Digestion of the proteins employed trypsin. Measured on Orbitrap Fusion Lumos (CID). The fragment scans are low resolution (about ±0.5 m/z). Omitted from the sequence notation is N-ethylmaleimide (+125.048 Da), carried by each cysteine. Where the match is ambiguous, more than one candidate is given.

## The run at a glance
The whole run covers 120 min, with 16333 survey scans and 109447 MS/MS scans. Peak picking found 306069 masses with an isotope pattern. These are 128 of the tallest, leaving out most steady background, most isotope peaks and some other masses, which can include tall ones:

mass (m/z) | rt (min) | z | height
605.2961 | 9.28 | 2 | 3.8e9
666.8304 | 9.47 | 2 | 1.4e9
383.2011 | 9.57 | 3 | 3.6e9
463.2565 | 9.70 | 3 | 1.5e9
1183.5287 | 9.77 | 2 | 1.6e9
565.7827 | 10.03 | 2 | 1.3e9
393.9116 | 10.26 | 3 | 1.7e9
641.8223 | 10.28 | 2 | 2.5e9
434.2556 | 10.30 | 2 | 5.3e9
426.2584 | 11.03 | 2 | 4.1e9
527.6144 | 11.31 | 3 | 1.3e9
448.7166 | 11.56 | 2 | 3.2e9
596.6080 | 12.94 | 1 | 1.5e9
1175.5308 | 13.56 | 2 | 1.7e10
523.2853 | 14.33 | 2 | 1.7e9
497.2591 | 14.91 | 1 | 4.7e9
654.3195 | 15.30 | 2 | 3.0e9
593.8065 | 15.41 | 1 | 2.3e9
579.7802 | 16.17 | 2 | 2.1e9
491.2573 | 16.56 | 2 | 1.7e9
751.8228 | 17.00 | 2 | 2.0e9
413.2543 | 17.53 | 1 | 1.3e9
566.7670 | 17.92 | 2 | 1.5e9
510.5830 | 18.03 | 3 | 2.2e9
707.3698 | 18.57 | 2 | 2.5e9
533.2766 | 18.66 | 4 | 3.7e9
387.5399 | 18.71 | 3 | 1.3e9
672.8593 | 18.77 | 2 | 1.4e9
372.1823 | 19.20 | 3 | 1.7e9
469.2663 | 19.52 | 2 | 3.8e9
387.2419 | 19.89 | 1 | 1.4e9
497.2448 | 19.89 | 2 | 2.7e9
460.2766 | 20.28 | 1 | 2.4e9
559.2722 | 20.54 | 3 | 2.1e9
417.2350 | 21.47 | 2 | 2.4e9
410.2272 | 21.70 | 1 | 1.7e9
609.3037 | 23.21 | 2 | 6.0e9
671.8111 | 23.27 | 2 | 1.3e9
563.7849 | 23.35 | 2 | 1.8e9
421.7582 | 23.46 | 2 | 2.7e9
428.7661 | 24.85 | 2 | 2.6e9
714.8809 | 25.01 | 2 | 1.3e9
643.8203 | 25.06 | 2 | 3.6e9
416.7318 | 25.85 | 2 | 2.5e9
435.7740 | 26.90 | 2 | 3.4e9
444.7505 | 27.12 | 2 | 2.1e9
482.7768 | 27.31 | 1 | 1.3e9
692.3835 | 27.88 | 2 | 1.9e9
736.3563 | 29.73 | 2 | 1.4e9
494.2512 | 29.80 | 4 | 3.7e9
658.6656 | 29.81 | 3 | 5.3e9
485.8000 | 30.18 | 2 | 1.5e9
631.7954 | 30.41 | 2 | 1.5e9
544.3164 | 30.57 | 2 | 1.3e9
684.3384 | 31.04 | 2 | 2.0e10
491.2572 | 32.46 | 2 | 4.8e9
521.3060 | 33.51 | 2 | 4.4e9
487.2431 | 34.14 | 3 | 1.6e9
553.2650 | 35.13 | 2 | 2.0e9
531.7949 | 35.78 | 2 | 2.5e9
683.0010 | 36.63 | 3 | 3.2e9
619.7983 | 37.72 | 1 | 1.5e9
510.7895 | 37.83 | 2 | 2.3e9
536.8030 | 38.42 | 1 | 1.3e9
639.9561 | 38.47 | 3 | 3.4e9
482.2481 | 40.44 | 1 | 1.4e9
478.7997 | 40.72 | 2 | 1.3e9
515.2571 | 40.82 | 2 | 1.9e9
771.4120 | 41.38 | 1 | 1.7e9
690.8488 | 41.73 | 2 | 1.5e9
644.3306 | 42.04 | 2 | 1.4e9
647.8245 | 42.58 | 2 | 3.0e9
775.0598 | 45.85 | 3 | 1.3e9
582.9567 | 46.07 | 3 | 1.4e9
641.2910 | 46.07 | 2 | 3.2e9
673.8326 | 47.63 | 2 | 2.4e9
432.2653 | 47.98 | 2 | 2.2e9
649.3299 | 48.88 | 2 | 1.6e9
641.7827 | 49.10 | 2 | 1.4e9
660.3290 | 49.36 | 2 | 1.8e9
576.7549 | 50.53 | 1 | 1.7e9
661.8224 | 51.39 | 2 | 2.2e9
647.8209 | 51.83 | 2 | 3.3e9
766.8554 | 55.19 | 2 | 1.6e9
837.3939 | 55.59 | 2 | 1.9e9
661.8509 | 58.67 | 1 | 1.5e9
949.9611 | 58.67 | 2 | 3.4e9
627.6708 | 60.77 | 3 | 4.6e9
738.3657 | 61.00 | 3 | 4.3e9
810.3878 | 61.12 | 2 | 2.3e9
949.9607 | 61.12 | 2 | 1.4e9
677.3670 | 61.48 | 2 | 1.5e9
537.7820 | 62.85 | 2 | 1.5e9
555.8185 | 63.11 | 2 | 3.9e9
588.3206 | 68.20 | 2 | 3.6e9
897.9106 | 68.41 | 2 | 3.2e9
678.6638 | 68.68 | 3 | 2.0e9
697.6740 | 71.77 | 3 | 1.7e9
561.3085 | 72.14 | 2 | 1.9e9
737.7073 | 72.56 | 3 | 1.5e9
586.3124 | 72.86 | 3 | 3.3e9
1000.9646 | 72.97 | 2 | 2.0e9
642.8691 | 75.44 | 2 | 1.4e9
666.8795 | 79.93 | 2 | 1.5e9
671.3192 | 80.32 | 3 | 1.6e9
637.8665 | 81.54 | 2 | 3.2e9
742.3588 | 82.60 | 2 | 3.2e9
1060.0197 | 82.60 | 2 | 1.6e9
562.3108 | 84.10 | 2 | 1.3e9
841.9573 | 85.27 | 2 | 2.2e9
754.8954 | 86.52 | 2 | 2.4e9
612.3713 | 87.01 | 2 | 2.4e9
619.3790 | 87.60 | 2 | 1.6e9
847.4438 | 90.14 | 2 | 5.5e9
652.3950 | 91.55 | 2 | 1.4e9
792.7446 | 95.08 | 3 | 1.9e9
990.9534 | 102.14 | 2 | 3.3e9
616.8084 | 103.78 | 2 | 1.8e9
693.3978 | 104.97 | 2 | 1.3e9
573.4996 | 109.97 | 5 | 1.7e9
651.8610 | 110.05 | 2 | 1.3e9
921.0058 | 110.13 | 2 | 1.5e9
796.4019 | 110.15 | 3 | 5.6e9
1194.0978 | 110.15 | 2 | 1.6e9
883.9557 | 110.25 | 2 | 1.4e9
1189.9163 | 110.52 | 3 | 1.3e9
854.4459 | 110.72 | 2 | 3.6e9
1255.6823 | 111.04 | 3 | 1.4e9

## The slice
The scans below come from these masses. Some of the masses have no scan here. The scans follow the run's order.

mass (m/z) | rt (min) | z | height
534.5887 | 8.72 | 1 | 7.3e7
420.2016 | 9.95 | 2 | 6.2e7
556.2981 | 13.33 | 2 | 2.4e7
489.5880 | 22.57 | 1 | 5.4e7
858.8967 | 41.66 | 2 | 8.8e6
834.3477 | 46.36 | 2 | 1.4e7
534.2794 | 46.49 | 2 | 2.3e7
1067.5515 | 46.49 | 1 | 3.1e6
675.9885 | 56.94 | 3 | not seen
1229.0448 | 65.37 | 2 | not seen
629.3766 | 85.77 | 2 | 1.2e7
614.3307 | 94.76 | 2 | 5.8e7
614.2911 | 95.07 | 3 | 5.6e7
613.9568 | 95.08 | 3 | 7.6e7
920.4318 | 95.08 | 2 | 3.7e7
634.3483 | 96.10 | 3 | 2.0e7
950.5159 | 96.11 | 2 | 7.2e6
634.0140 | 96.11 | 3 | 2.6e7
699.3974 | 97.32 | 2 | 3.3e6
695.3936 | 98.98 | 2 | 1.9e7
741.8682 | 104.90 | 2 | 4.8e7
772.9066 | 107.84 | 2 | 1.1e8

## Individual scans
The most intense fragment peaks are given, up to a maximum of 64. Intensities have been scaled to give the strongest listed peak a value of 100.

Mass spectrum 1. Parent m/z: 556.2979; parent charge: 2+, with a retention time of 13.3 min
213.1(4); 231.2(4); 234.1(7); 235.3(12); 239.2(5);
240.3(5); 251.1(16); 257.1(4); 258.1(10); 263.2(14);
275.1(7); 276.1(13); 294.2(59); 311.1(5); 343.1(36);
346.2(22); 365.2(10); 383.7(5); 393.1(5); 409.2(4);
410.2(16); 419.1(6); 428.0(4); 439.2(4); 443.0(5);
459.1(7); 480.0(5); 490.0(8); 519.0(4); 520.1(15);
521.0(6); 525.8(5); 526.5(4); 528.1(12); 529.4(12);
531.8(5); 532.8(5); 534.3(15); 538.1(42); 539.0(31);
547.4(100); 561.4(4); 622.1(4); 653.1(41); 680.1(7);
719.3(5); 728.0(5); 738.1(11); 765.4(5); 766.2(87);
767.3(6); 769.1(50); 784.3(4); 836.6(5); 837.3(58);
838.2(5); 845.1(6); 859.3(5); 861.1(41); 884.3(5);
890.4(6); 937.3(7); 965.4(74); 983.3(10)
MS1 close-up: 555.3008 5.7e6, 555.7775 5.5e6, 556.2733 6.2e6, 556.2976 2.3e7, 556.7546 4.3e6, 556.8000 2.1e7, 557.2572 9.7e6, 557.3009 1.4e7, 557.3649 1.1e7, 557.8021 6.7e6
Peak labels: 275.1 is y2, 346.2 is y3, 459.1 is y4, 769.1 is y6, 884.3 is y7, 343.1 is b3, 490.0 is b4, 653.1 is b5, 766.2 is b6, 837.3 is b7, 965.4 is b8, 257.1 is y2-18, 258.1 is y2-17, 547.4 is precursor-18^2, 767.3 is b6+i, 838.2 is b7+i
Putative peptide: RADFYIAQK
Confidence: firm

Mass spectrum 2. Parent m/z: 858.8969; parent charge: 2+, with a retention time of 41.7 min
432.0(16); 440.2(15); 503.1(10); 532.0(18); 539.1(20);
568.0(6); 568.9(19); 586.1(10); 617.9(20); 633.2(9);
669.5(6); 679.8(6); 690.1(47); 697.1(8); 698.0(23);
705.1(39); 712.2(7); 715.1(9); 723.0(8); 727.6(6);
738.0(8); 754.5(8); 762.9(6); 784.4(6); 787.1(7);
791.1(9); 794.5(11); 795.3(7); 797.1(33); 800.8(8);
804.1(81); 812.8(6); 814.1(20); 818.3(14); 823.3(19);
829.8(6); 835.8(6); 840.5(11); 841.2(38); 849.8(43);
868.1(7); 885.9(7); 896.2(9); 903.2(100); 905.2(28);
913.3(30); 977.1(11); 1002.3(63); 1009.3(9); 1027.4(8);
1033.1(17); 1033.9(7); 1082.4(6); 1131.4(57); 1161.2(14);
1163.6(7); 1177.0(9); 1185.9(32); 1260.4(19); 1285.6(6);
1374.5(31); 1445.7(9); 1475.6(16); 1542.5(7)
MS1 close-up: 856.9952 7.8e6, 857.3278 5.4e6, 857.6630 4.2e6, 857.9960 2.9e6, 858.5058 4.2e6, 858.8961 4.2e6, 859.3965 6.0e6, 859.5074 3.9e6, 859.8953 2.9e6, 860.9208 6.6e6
Peak labels: 532.0 is y3, 633.2 is y4, 690.1 is y5, 804.1 is y6, 903.2 is y7, 1002.3 is y8, 1131.4 is y9, 1260.4 is y10, 1374.5 is y11, 1445.7 is y12, 723.0 is y12^2, 586.1 is b6, 715.1 is b7, 814.1 is b8, 913.3 is b9, 1027.4 is b10, 1542.5 is b14, 787.1 is y6-17, 440.2 is b5-17, 568.0 is b6-18, 568.9 is b6-17, 697.1 is b7-18, 698.0 is b7-17, 797.1 is b8-17, 896.2 is b9-17, 1009.3 is b10-18, 849.8 is precursor-18^2
Putative peptide: TGLANEEVVNGTCER
Confidence: firm

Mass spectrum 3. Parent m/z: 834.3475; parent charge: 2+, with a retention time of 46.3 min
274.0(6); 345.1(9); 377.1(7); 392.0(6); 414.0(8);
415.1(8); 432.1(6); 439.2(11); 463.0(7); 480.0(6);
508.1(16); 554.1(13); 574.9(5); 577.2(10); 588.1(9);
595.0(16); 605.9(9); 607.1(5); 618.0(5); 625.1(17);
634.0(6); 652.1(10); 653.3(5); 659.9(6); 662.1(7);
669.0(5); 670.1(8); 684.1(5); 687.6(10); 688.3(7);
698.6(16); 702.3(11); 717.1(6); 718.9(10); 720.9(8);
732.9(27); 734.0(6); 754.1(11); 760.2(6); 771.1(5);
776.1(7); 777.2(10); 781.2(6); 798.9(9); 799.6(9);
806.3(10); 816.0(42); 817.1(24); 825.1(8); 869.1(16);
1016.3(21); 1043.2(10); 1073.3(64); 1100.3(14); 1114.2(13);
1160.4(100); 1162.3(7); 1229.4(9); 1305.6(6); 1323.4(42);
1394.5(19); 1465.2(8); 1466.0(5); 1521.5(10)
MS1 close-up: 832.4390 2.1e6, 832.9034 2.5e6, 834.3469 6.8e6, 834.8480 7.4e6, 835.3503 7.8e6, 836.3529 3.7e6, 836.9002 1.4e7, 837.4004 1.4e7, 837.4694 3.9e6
Peak labels: 439.2 is y3, 554.1 is y4, 625.1 is y5, 754.1 is y6, 869.1 is y7, 1016.3 is y8, 1073.3 is y9, 1160.4 is y10, 1323.4 is y11, 662.1 is y11^2, 1394.5 is y12, 798.9 is y14^2, 274.0 is b3, 345.1 is b4, 508.1 is b5, 595.0 is b6, 652.1 is b7, 1043.2 is b10, 1114.2 is b11, 1229.4 is b12, 1521.5 is b14, 577.2 is b6-18, 634.0 is b7-18, 781.2 is b8-18, 480.0 is a5, 825.1 is precursor-18^2
Putative peptide: AMAAYSGFDEADYEK
Confidence: firm

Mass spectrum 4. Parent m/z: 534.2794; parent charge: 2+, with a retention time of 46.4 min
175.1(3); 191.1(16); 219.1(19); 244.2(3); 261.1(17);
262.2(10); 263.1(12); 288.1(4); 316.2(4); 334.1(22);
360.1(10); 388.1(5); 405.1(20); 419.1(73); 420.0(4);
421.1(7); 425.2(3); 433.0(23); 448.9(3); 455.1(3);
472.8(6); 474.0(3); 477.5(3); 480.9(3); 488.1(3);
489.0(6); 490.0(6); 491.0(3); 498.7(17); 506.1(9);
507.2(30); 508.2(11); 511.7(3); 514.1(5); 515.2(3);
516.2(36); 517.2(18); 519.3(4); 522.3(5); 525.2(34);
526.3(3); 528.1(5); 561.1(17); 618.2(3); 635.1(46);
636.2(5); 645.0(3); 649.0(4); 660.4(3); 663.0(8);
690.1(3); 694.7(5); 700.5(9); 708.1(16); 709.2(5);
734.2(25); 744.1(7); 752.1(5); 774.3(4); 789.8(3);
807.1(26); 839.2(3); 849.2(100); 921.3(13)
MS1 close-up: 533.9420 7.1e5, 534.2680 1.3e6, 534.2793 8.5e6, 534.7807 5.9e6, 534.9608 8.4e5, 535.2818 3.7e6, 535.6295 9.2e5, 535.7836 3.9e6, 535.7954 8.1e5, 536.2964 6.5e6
Peak labels: 261.1 is y2, 360.1 is y3, 507.2 is y4, 635.1 is y5, 734.2 is y6, 849.2 is y7, 498.7 is y8^2, 219.1 is b2, 334.1 is b3, 433.0 is b4, 561.1 is b5, 708.1 is b6, 807.1 is b7, 921.3 is b8, 618.2 is y5-17, 690.1 is b6-18, 191.1 is a2, 405.1 is a4, 525.2 is precursor-18^2, 508.2 is y4+i, 636.2 is y5+i, 709.2 is b6+i
Putative peptide: AFDVQFVNK
Confidence: firm

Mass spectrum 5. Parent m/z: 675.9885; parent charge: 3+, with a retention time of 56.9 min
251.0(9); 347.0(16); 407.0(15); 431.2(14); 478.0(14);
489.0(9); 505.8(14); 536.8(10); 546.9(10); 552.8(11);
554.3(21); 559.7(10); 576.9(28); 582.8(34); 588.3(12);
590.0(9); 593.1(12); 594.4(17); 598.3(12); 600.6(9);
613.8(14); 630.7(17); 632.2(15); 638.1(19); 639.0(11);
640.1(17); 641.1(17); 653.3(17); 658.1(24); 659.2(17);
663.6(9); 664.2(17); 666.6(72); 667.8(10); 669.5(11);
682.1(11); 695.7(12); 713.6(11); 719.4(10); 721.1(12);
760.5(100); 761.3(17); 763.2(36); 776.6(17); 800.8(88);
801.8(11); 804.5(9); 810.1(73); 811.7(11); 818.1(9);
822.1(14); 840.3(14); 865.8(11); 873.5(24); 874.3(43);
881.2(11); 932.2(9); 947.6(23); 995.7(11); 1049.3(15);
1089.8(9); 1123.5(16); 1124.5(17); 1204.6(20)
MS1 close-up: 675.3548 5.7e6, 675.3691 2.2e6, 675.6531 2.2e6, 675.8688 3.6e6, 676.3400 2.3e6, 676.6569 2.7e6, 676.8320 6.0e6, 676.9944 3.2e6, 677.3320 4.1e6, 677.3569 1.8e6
Peak labels: 588.3 is y5, 1204.6 is y10, 760.5 is y13^2, 810.1 is y14^2, 874.3 is y15^2, 947.6 is y16^2, 632.2 is y16^3, 719.4 is b12^2, 840.3 is b14^2
Putative peptide: MFQVEDARPYAEQIDGR selected as M+1
Confidence: firm

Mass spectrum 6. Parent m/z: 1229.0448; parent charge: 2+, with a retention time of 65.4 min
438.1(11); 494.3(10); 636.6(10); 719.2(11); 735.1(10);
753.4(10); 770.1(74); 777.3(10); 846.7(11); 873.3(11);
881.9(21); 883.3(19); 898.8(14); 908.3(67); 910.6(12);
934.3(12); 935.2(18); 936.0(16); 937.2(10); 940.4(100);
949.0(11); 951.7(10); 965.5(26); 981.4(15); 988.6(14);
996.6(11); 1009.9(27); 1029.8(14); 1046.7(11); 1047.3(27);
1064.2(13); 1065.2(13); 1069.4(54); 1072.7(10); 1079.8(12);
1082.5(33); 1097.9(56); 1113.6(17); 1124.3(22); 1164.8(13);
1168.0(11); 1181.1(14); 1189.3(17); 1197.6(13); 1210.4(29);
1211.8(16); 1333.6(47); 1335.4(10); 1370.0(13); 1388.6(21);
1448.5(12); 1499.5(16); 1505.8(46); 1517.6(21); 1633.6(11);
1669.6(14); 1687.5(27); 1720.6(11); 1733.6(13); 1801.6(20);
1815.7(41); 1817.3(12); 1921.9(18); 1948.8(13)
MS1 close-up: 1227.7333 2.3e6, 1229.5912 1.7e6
Peak labels: 438.1 is y4, 770.1 is y7, 883.3 is y8, 940.4 is y9, 1069.4 is y10, 1333.6 is y12, 1448.5 is y13, 1505.8 is y14, 1633.6 is y15, 1720.6 is y16, 1921.9 is y19, 1047.3 is y21^2, 1097.9 is y22^2, 1124.3 is b12, 1388.6 is b14, 1517.6 is b15, 1687.5 is b17, 1801.6 is b18, 1948.8 is b19, 719.2 is b8-18, 934.3 is b10-18, 935.2 is b10-17, 1499.5 is b15-18, 1669.6 is b17-18, 981.4 is a11, 753.4 is y14^2 or y7-17
Putative peptide: VYTGDGGSSQGDTYEGINFAGAYK
Confidence: firm

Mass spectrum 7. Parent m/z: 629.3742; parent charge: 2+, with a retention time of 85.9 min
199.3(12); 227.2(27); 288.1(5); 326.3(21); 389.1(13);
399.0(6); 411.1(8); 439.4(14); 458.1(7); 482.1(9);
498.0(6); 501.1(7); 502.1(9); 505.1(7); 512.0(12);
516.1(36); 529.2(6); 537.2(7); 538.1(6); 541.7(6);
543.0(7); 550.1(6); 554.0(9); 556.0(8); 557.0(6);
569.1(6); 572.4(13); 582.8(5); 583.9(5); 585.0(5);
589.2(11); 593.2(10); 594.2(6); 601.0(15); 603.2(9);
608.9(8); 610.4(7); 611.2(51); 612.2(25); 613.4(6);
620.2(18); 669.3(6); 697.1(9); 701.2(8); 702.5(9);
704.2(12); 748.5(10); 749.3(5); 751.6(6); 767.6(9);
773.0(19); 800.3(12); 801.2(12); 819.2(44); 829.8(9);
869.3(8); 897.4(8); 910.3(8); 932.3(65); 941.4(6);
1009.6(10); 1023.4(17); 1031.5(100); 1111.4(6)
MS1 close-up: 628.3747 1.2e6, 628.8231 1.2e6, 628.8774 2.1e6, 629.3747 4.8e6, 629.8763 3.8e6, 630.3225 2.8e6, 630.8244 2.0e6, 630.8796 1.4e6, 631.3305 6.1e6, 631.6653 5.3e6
Peak labels: 288.1 is y2, 389.1 is y3, 502.1 is y4, 589.2 is y5, 704.2 is y6, 819.2 is y7, 932.3 is y8, 1031.5 is y9, 516.1 is y9^2, 227.2 is b2, 326.3 is b3, 439.4 is b4, 554.0 is b5, 669.3 is b6, 869.3 is b8, 801.2 is y7-18, 411.1 is a4, 620.2 is precursor-18^2
Putative peptide: ILVIDDSLTIR
Confidence: firm

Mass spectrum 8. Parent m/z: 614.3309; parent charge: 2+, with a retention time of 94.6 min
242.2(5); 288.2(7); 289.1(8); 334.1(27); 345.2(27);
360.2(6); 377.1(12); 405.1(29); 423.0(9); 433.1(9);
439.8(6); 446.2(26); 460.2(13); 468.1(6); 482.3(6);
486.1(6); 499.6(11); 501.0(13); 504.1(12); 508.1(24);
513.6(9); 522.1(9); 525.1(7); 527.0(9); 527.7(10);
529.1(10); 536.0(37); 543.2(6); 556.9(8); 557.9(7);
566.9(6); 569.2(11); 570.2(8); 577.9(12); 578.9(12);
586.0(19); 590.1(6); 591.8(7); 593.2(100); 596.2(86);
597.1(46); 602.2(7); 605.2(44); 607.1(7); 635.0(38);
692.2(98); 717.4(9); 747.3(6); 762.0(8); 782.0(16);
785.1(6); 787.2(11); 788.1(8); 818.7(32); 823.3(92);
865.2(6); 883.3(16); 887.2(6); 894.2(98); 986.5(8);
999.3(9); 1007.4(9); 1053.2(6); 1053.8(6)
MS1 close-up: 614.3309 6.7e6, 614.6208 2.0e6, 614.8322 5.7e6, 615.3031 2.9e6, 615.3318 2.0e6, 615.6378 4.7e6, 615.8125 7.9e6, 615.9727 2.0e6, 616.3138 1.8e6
Peak labels: 345.2 is y3, 446.2 is y4, 593.2 is y5, 692.2 is y6, 823.3 is y7, 894.2 is y8, 1007.4 is y9, 504.1 is y9^2, 334.1 is b3, 405.1 is b4, 536.0 is b5, 635.0 is b6, 883.3 is b8, 1053.2 is b10, 865.2 is b8-18, 377.1 is a4, 508.1 is a5, 607.1 is a6, 605.2 is precursor-18^2
Putative peptide: YGIAMVFTGLR
Confidence: firm

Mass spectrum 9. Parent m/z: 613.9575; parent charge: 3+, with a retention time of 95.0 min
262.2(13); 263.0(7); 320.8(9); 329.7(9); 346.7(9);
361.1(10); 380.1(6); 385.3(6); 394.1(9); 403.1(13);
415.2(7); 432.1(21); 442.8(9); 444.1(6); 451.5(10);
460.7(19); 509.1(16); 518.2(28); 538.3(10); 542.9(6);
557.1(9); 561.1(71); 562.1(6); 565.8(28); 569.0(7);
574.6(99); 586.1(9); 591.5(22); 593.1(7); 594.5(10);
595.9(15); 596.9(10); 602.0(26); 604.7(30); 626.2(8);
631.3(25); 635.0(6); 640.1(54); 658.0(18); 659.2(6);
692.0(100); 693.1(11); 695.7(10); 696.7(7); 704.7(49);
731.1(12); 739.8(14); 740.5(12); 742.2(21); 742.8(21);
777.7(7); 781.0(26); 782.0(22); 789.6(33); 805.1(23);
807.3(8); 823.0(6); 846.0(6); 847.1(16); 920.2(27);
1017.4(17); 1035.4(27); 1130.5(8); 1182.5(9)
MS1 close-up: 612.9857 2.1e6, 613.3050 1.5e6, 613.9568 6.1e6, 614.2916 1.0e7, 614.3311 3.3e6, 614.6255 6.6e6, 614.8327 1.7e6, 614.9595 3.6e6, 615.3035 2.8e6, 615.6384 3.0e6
Peak labels: 262.2 is y2, 361.1 is y3, 432.1 is y4, 561.1 is y5, 692.0 is y6, 346.7 is y6^2, 1182.5 is y10, 591.5 is y10^2, 777.7 is y13^2, 658.0 is b5, 329.7 is b5^2, 574.6 is b9^2, 640.1 is b10^2, 740.5 is b12^2, 789.6 is b13^2, 542.9 is y5-18, 631.3 is b10-18^2, 731.1 is b12-18^2, 403.1 is y7^2 or b6^2, 451.5 is b7-18^2 or y8-18^2, 460.7 is y8^2 or b7^2, 509.1 is b8-18^2 or y9-18^2, 518.2 is y9^2 or b8^2, 704.7 is b11^2 or y12^2, 805.1 is y7 or b6, 920.2 is y8 or b7, 1035.4 is y9 or b8, 562.1 is y5+i, 659.2 is b5+i, 693.1 is y6+i
Putative peptide: ERFPQFDDLMEAVDK
Confidence: firm

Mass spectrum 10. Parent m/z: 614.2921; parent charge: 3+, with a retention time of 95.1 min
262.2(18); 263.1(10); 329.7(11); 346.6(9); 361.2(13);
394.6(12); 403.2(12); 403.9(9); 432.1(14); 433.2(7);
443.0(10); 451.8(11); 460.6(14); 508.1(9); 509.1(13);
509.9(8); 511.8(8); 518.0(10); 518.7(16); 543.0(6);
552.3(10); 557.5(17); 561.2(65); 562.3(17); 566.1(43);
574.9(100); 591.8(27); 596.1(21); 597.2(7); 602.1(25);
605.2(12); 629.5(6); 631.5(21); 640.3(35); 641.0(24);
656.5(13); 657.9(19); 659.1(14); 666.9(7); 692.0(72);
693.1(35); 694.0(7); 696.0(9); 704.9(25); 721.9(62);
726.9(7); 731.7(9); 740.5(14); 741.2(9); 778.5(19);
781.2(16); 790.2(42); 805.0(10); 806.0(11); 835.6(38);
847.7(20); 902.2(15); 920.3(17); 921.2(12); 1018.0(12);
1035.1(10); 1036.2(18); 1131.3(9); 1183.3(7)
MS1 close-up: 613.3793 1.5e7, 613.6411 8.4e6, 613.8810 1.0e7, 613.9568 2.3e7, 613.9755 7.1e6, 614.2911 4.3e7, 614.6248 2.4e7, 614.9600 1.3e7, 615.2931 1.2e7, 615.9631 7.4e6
Peak labels: 262.2 is y2, 361.2 is y3, 432.1 is y4, 561.2 is y5, 692.0 is y6, 346.6 is y6^2, 591.8 is y10^2, 329.7 is b5^2, 574.9 is b9^2, 640.3 is b10^2, 704.9 is b11^2, 740.5 is b12^2, 790.2 is b13^2, 543.0 is y5-18, 403.2 is y7^2 or b6^2, 451.8 is b7-18^2 or y8-18^2, 460.6 is y8^2 or b7^2, 509.1 is b8-18^2 or y9-18^2, 518.0 is y9^2 or b8^2, 566.1 is b9-18^2 or b9-17^2, 920.3 is y8 or b7, 562.3 is y5+i, 693.1 is y6+i
Putative peptide: ERFPQFDDLMEAVDK selected as M+1
Confidence: good

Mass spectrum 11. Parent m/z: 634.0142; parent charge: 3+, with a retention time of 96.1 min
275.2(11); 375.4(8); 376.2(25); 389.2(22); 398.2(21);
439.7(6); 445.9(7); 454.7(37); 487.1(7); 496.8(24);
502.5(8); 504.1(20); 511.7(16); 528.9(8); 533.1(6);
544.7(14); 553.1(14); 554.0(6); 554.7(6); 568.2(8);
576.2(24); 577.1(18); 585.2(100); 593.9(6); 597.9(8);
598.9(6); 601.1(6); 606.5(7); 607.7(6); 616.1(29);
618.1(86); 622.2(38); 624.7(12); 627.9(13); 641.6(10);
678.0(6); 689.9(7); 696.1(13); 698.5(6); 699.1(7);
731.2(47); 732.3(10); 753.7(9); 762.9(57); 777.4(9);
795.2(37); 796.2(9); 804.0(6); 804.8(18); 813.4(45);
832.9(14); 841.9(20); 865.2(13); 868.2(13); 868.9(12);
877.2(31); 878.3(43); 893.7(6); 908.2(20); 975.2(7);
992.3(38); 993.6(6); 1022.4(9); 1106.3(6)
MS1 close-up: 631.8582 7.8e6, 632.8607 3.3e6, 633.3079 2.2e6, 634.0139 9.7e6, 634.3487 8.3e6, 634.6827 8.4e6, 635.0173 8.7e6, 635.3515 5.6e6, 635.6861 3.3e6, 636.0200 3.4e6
Peak labels: 275.2 is y3, 376.2 is y4, 504.1 is y5, 618.1 is y6, 731.2 is y7, 878.3 is y8, 439.7 is y8^2, 992.3 is y9, 496.8 is y9^2, 553.1 is y10^2, 696.1 is b7, 795.2 is b8, 398.2 is b8^2, 908.2 is b9, 454.7 is b9^2, 1022.4 is b10, 511.7 is b10^2, 585.2 is b11^2, 641.6 is b12^2, 762.9 is b14^2, 813.4 is b15^2, 841.9 is b16^2, 877.2 is b17^2, 487.1 is y5-17, 601.1 is y6-17, 777.4 is b8-18, 576.2 is b11-18^2, 753.7 is b14-18^2, 832.9 is b16-18^2, 627.9 is precursor-18^3, 732.3 is y7+i, 796.2 is b8+i
Putative peptide: HLSLSGTVINFLNQTGAK
Confidence: firm

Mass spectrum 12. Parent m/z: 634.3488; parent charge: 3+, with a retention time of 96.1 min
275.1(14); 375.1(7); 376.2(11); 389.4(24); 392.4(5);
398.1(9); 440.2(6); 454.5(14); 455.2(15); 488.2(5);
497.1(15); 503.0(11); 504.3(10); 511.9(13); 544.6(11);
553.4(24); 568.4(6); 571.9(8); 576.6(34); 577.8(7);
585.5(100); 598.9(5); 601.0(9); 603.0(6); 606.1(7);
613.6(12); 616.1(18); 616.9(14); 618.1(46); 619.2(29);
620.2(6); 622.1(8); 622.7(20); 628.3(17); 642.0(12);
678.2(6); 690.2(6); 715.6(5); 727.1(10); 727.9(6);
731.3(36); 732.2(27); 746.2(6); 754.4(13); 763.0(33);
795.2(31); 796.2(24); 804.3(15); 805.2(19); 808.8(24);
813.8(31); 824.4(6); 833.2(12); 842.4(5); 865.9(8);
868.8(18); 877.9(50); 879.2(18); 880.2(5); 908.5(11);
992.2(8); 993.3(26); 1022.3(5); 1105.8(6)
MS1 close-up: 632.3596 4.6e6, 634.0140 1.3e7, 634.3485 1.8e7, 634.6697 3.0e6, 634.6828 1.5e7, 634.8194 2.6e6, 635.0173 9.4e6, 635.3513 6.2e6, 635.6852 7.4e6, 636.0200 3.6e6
Peak labels: 275.1 is y3, 376.2 is y4, 504.3 is y5, 618.1 is y6, 731.3 is y7, 992.2 is y9, 497.1 is y9^2, 553.4 is y10^2, 603.0 is y11^2, 795.2 is b8, 398.1 is b8^2, 908.5 is b9, 455.2 is b9^2, 1022.3 is b10, 511.9 is b10^2, 585.5 is b11^2, 642.0 is b12^2, 763.0 is b14^2, 813.8 is b15^2, 877.9 is b17^2, 678.2 is b7-18, 804.3 is b15-18^2, 576.6 is b11-18^2 or b11-17^2
Putative peptide: HLSLSGTVINFLNQTGAK selected as M+1
Confidence: firm

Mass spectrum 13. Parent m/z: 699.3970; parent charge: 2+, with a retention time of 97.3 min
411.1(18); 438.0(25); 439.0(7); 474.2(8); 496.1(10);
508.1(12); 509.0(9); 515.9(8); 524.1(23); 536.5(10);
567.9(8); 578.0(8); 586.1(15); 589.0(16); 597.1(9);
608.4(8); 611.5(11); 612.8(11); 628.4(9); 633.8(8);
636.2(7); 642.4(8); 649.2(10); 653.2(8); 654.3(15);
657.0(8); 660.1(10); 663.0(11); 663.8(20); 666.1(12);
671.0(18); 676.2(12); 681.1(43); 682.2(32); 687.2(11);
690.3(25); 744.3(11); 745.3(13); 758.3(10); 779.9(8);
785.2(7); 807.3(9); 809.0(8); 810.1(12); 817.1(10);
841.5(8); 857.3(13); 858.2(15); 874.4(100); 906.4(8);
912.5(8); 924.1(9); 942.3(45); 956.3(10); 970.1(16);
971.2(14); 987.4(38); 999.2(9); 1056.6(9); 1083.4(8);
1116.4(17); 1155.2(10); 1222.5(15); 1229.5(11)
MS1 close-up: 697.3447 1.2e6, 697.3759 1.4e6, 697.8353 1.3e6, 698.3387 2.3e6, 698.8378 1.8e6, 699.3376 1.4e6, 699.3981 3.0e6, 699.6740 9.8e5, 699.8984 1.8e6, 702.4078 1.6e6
Peak labels: 474.2 is y4, 589.0 is y5, 817.1 is y7, 874.4 is y8, 987.4 is y9, 1116.4 is y10, 1229.5 is y11, 663.8 is y12^2, 411.1 is b4, 524.1 is b5, 924.1 is b9, 687.2 is y6-17, 857.3 is y8-17, 676.2 is b7-18, 496.1 is a5, 690.3 is precursor-18^2
Putative peptide: APIEIGLDDTLLK
Confidence: firm

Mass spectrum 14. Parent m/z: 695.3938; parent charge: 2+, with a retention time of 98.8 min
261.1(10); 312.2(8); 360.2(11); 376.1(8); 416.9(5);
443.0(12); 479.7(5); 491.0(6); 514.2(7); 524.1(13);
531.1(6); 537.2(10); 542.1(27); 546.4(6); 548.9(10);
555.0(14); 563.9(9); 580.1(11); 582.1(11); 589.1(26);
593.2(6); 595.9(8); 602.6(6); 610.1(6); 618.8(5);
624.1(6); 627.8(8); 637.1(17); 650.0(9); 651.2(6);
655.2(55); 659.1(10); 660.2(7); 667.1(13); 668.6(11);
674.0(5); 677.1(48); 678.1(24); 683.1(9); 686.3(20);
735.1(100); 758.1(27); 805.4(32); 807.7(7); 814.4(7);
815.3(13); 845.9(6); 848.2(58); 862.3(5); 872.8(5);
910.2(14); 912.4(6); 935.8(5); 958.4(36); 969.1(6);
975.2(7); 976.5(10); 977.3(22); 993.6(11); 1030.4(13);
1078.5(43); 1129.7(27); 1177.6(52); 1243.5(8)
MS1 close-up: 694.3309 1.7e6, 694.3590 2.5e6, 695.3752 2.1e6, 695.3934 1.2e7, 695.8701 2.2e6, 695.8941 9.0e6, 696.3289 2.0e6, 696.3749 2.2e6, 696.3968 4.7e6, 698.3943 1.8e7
Peak labels: 261.1 is y2, 360.2 is y3, 491.0 is y4, 735.1 is y6, 848.2 is y7, 977.3 is y8, 1078.5 is y9, 1177.6 is y10, 589.1 is y10^2, 312.2 is b3, 542.1 is b5, 655.2 is b6, 1030.4 is b9, 1129.7 is b10, 1243.5 is b11, 524.1 is b5-18, 637.1 is b6-18, 514.2 is a5, 686.3 is precursor-18^2
Putative peptide: IVVTELPFMVNK
Confidence: firm

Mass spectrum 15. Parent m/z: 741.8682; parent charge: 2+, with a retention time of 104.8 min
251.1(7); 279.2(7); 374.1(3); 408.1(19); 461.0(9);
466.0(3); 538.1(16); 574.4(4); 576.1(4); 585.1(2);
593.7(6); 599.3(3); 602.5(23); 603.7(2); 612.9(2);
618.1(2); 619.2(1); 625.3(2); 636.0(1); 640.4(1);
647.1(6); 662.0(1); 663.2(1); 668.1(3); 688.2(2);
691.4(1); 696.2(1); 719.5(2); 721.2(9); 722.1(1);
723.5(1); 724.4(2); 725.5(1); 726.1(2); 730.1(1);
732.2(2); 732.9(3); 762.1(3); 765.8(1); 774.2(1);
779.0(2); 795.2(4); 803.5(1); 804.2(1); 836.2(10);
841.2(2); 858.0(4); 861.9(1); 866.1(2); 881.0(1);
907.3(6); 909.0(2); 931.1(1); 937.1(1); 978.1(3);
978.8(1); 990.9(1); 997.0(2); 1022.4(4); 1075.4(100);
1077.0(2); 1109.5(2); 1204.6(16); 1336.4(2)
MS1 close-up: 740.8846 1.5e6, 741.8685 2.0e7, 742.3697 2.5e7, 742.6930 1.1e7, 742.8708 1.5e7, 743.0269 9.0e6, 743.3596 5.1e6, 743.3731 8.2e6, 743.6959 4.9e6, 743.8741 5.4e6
Peak labels: 374.1 is y3, 461.0 is y4, 574.4 is y5, 721.2 is y6, 836.2 is y7, 907.3 is y8, 1075.4 is y10, 538.1 is y10^2, 1204.6 is y11, 602.5 is y11^2, 668.1 is y12^2, 279.2 is b2, 408.1 is b3, 576.1 is b5, 647.1 is b6, 762.1 is b7, 1022.4 is b9, 593.7 is y11-18^2, 251.1 is a2, 732.9 is precursor-18^2, 722.1 is y6+i
Putative peptide: FMEPAADFLSNLK
Confidence: firm

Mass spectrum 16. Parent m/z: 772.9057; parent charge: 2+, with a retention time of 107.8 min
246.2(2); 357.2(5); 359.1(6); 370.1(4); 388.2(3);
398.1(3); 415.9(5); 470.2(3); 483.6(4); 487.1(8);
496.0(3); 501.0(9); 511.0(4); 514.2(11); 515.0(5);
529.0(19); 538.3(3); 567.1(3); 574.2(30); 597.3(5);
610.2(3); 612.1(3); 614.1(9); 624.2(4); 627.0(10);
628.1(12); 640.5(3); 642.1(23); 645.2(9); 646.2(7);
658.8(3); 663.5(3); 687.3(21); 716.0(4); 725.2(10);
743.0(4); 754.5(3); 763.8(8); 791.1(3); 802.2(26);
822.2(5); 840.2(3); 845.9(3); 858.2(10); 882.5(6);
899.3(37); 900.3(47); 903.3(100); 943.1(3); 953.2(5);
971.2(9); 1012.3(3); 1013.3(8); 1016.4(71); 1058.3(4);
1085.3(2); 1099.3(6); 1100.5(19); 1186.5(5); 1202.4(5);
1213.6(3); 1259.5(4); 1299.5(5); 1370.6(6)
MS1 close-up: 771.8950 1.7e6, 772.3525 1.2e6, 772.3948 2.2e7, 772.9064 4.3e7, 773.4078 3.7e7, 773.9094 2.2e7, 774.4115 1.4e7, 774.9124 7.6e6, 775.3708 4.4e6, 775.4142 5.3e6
Peak labels: 359.1 is y3, 487.1 is y4, 574.2 is y5, 687.3 is y6, 802.2 is y7, 903.3 is y8, 1016.4 is y9, 1202.4 is y10, 1259.5 is y11, 529.0 is b5, 642.1 is b6, 858.2 is b8, 971.2 is b9, 1058.3 is b10, 1186.5 is b11, 1299.5 is b12, 1370.6 is b13, 470.2 is y4-17, 511.0 is b5-18, 624.2 is b6-18, 725.2 is b7-18, 840.2 is b8-18, 953.2 is b9-18, 501.0 is a5, 614.1 is a6, 763.8 is precursor-18^2
Putative peptide: IGDGWITDLSQIAR
Confidence: firm

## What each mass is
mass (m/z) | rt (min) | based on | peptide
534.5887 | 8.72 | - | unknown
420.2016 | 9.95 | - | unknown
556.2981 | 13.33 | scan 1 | RADFYIAQK
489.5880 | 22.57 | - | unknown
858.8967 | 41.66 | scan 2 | TGLANEEVVNGTCER
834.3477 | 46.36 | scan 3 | AMAAYSGFDEADYEK
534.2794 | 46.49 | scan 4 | AFDVQFVNK
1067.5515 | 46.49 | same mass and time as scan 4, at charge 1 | AFDVQFVNK
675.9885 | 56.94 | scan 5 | MFQVEDARPYAEQIDGR selected as M+1
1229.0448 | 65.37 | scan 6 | VYTGDGGSSQGDTYEGINFAGAYK
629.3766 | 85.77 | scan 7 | ILVIDDSLTIR
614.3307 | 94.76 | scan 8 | YGIAMVFTGLR
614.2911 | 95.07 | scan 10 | ERFPQFDDLMEAVDK selected as M+1
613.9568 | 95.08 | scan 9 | ERFPQFDDLMEAVDK
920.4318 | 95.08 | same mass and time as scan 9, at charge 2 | ERFPQFDDLMEAVDK
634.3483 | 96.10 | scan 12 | HLSLSGTVINFLNQTGAK selected as M+1
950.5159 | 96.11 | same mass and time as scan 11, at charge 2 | HLSLSGTVINFLNQTGAK
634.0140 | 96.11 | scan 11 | HLSLSGTVINFLNQTGAK
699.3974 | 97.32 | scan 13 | APIEIGLDDTLLK
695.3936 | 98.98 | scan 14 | IVVTELPFMVNK
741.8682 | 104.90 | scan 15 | FMEPAADFLSNLK
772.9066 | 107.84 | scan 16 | IGDGWITDLSQIAR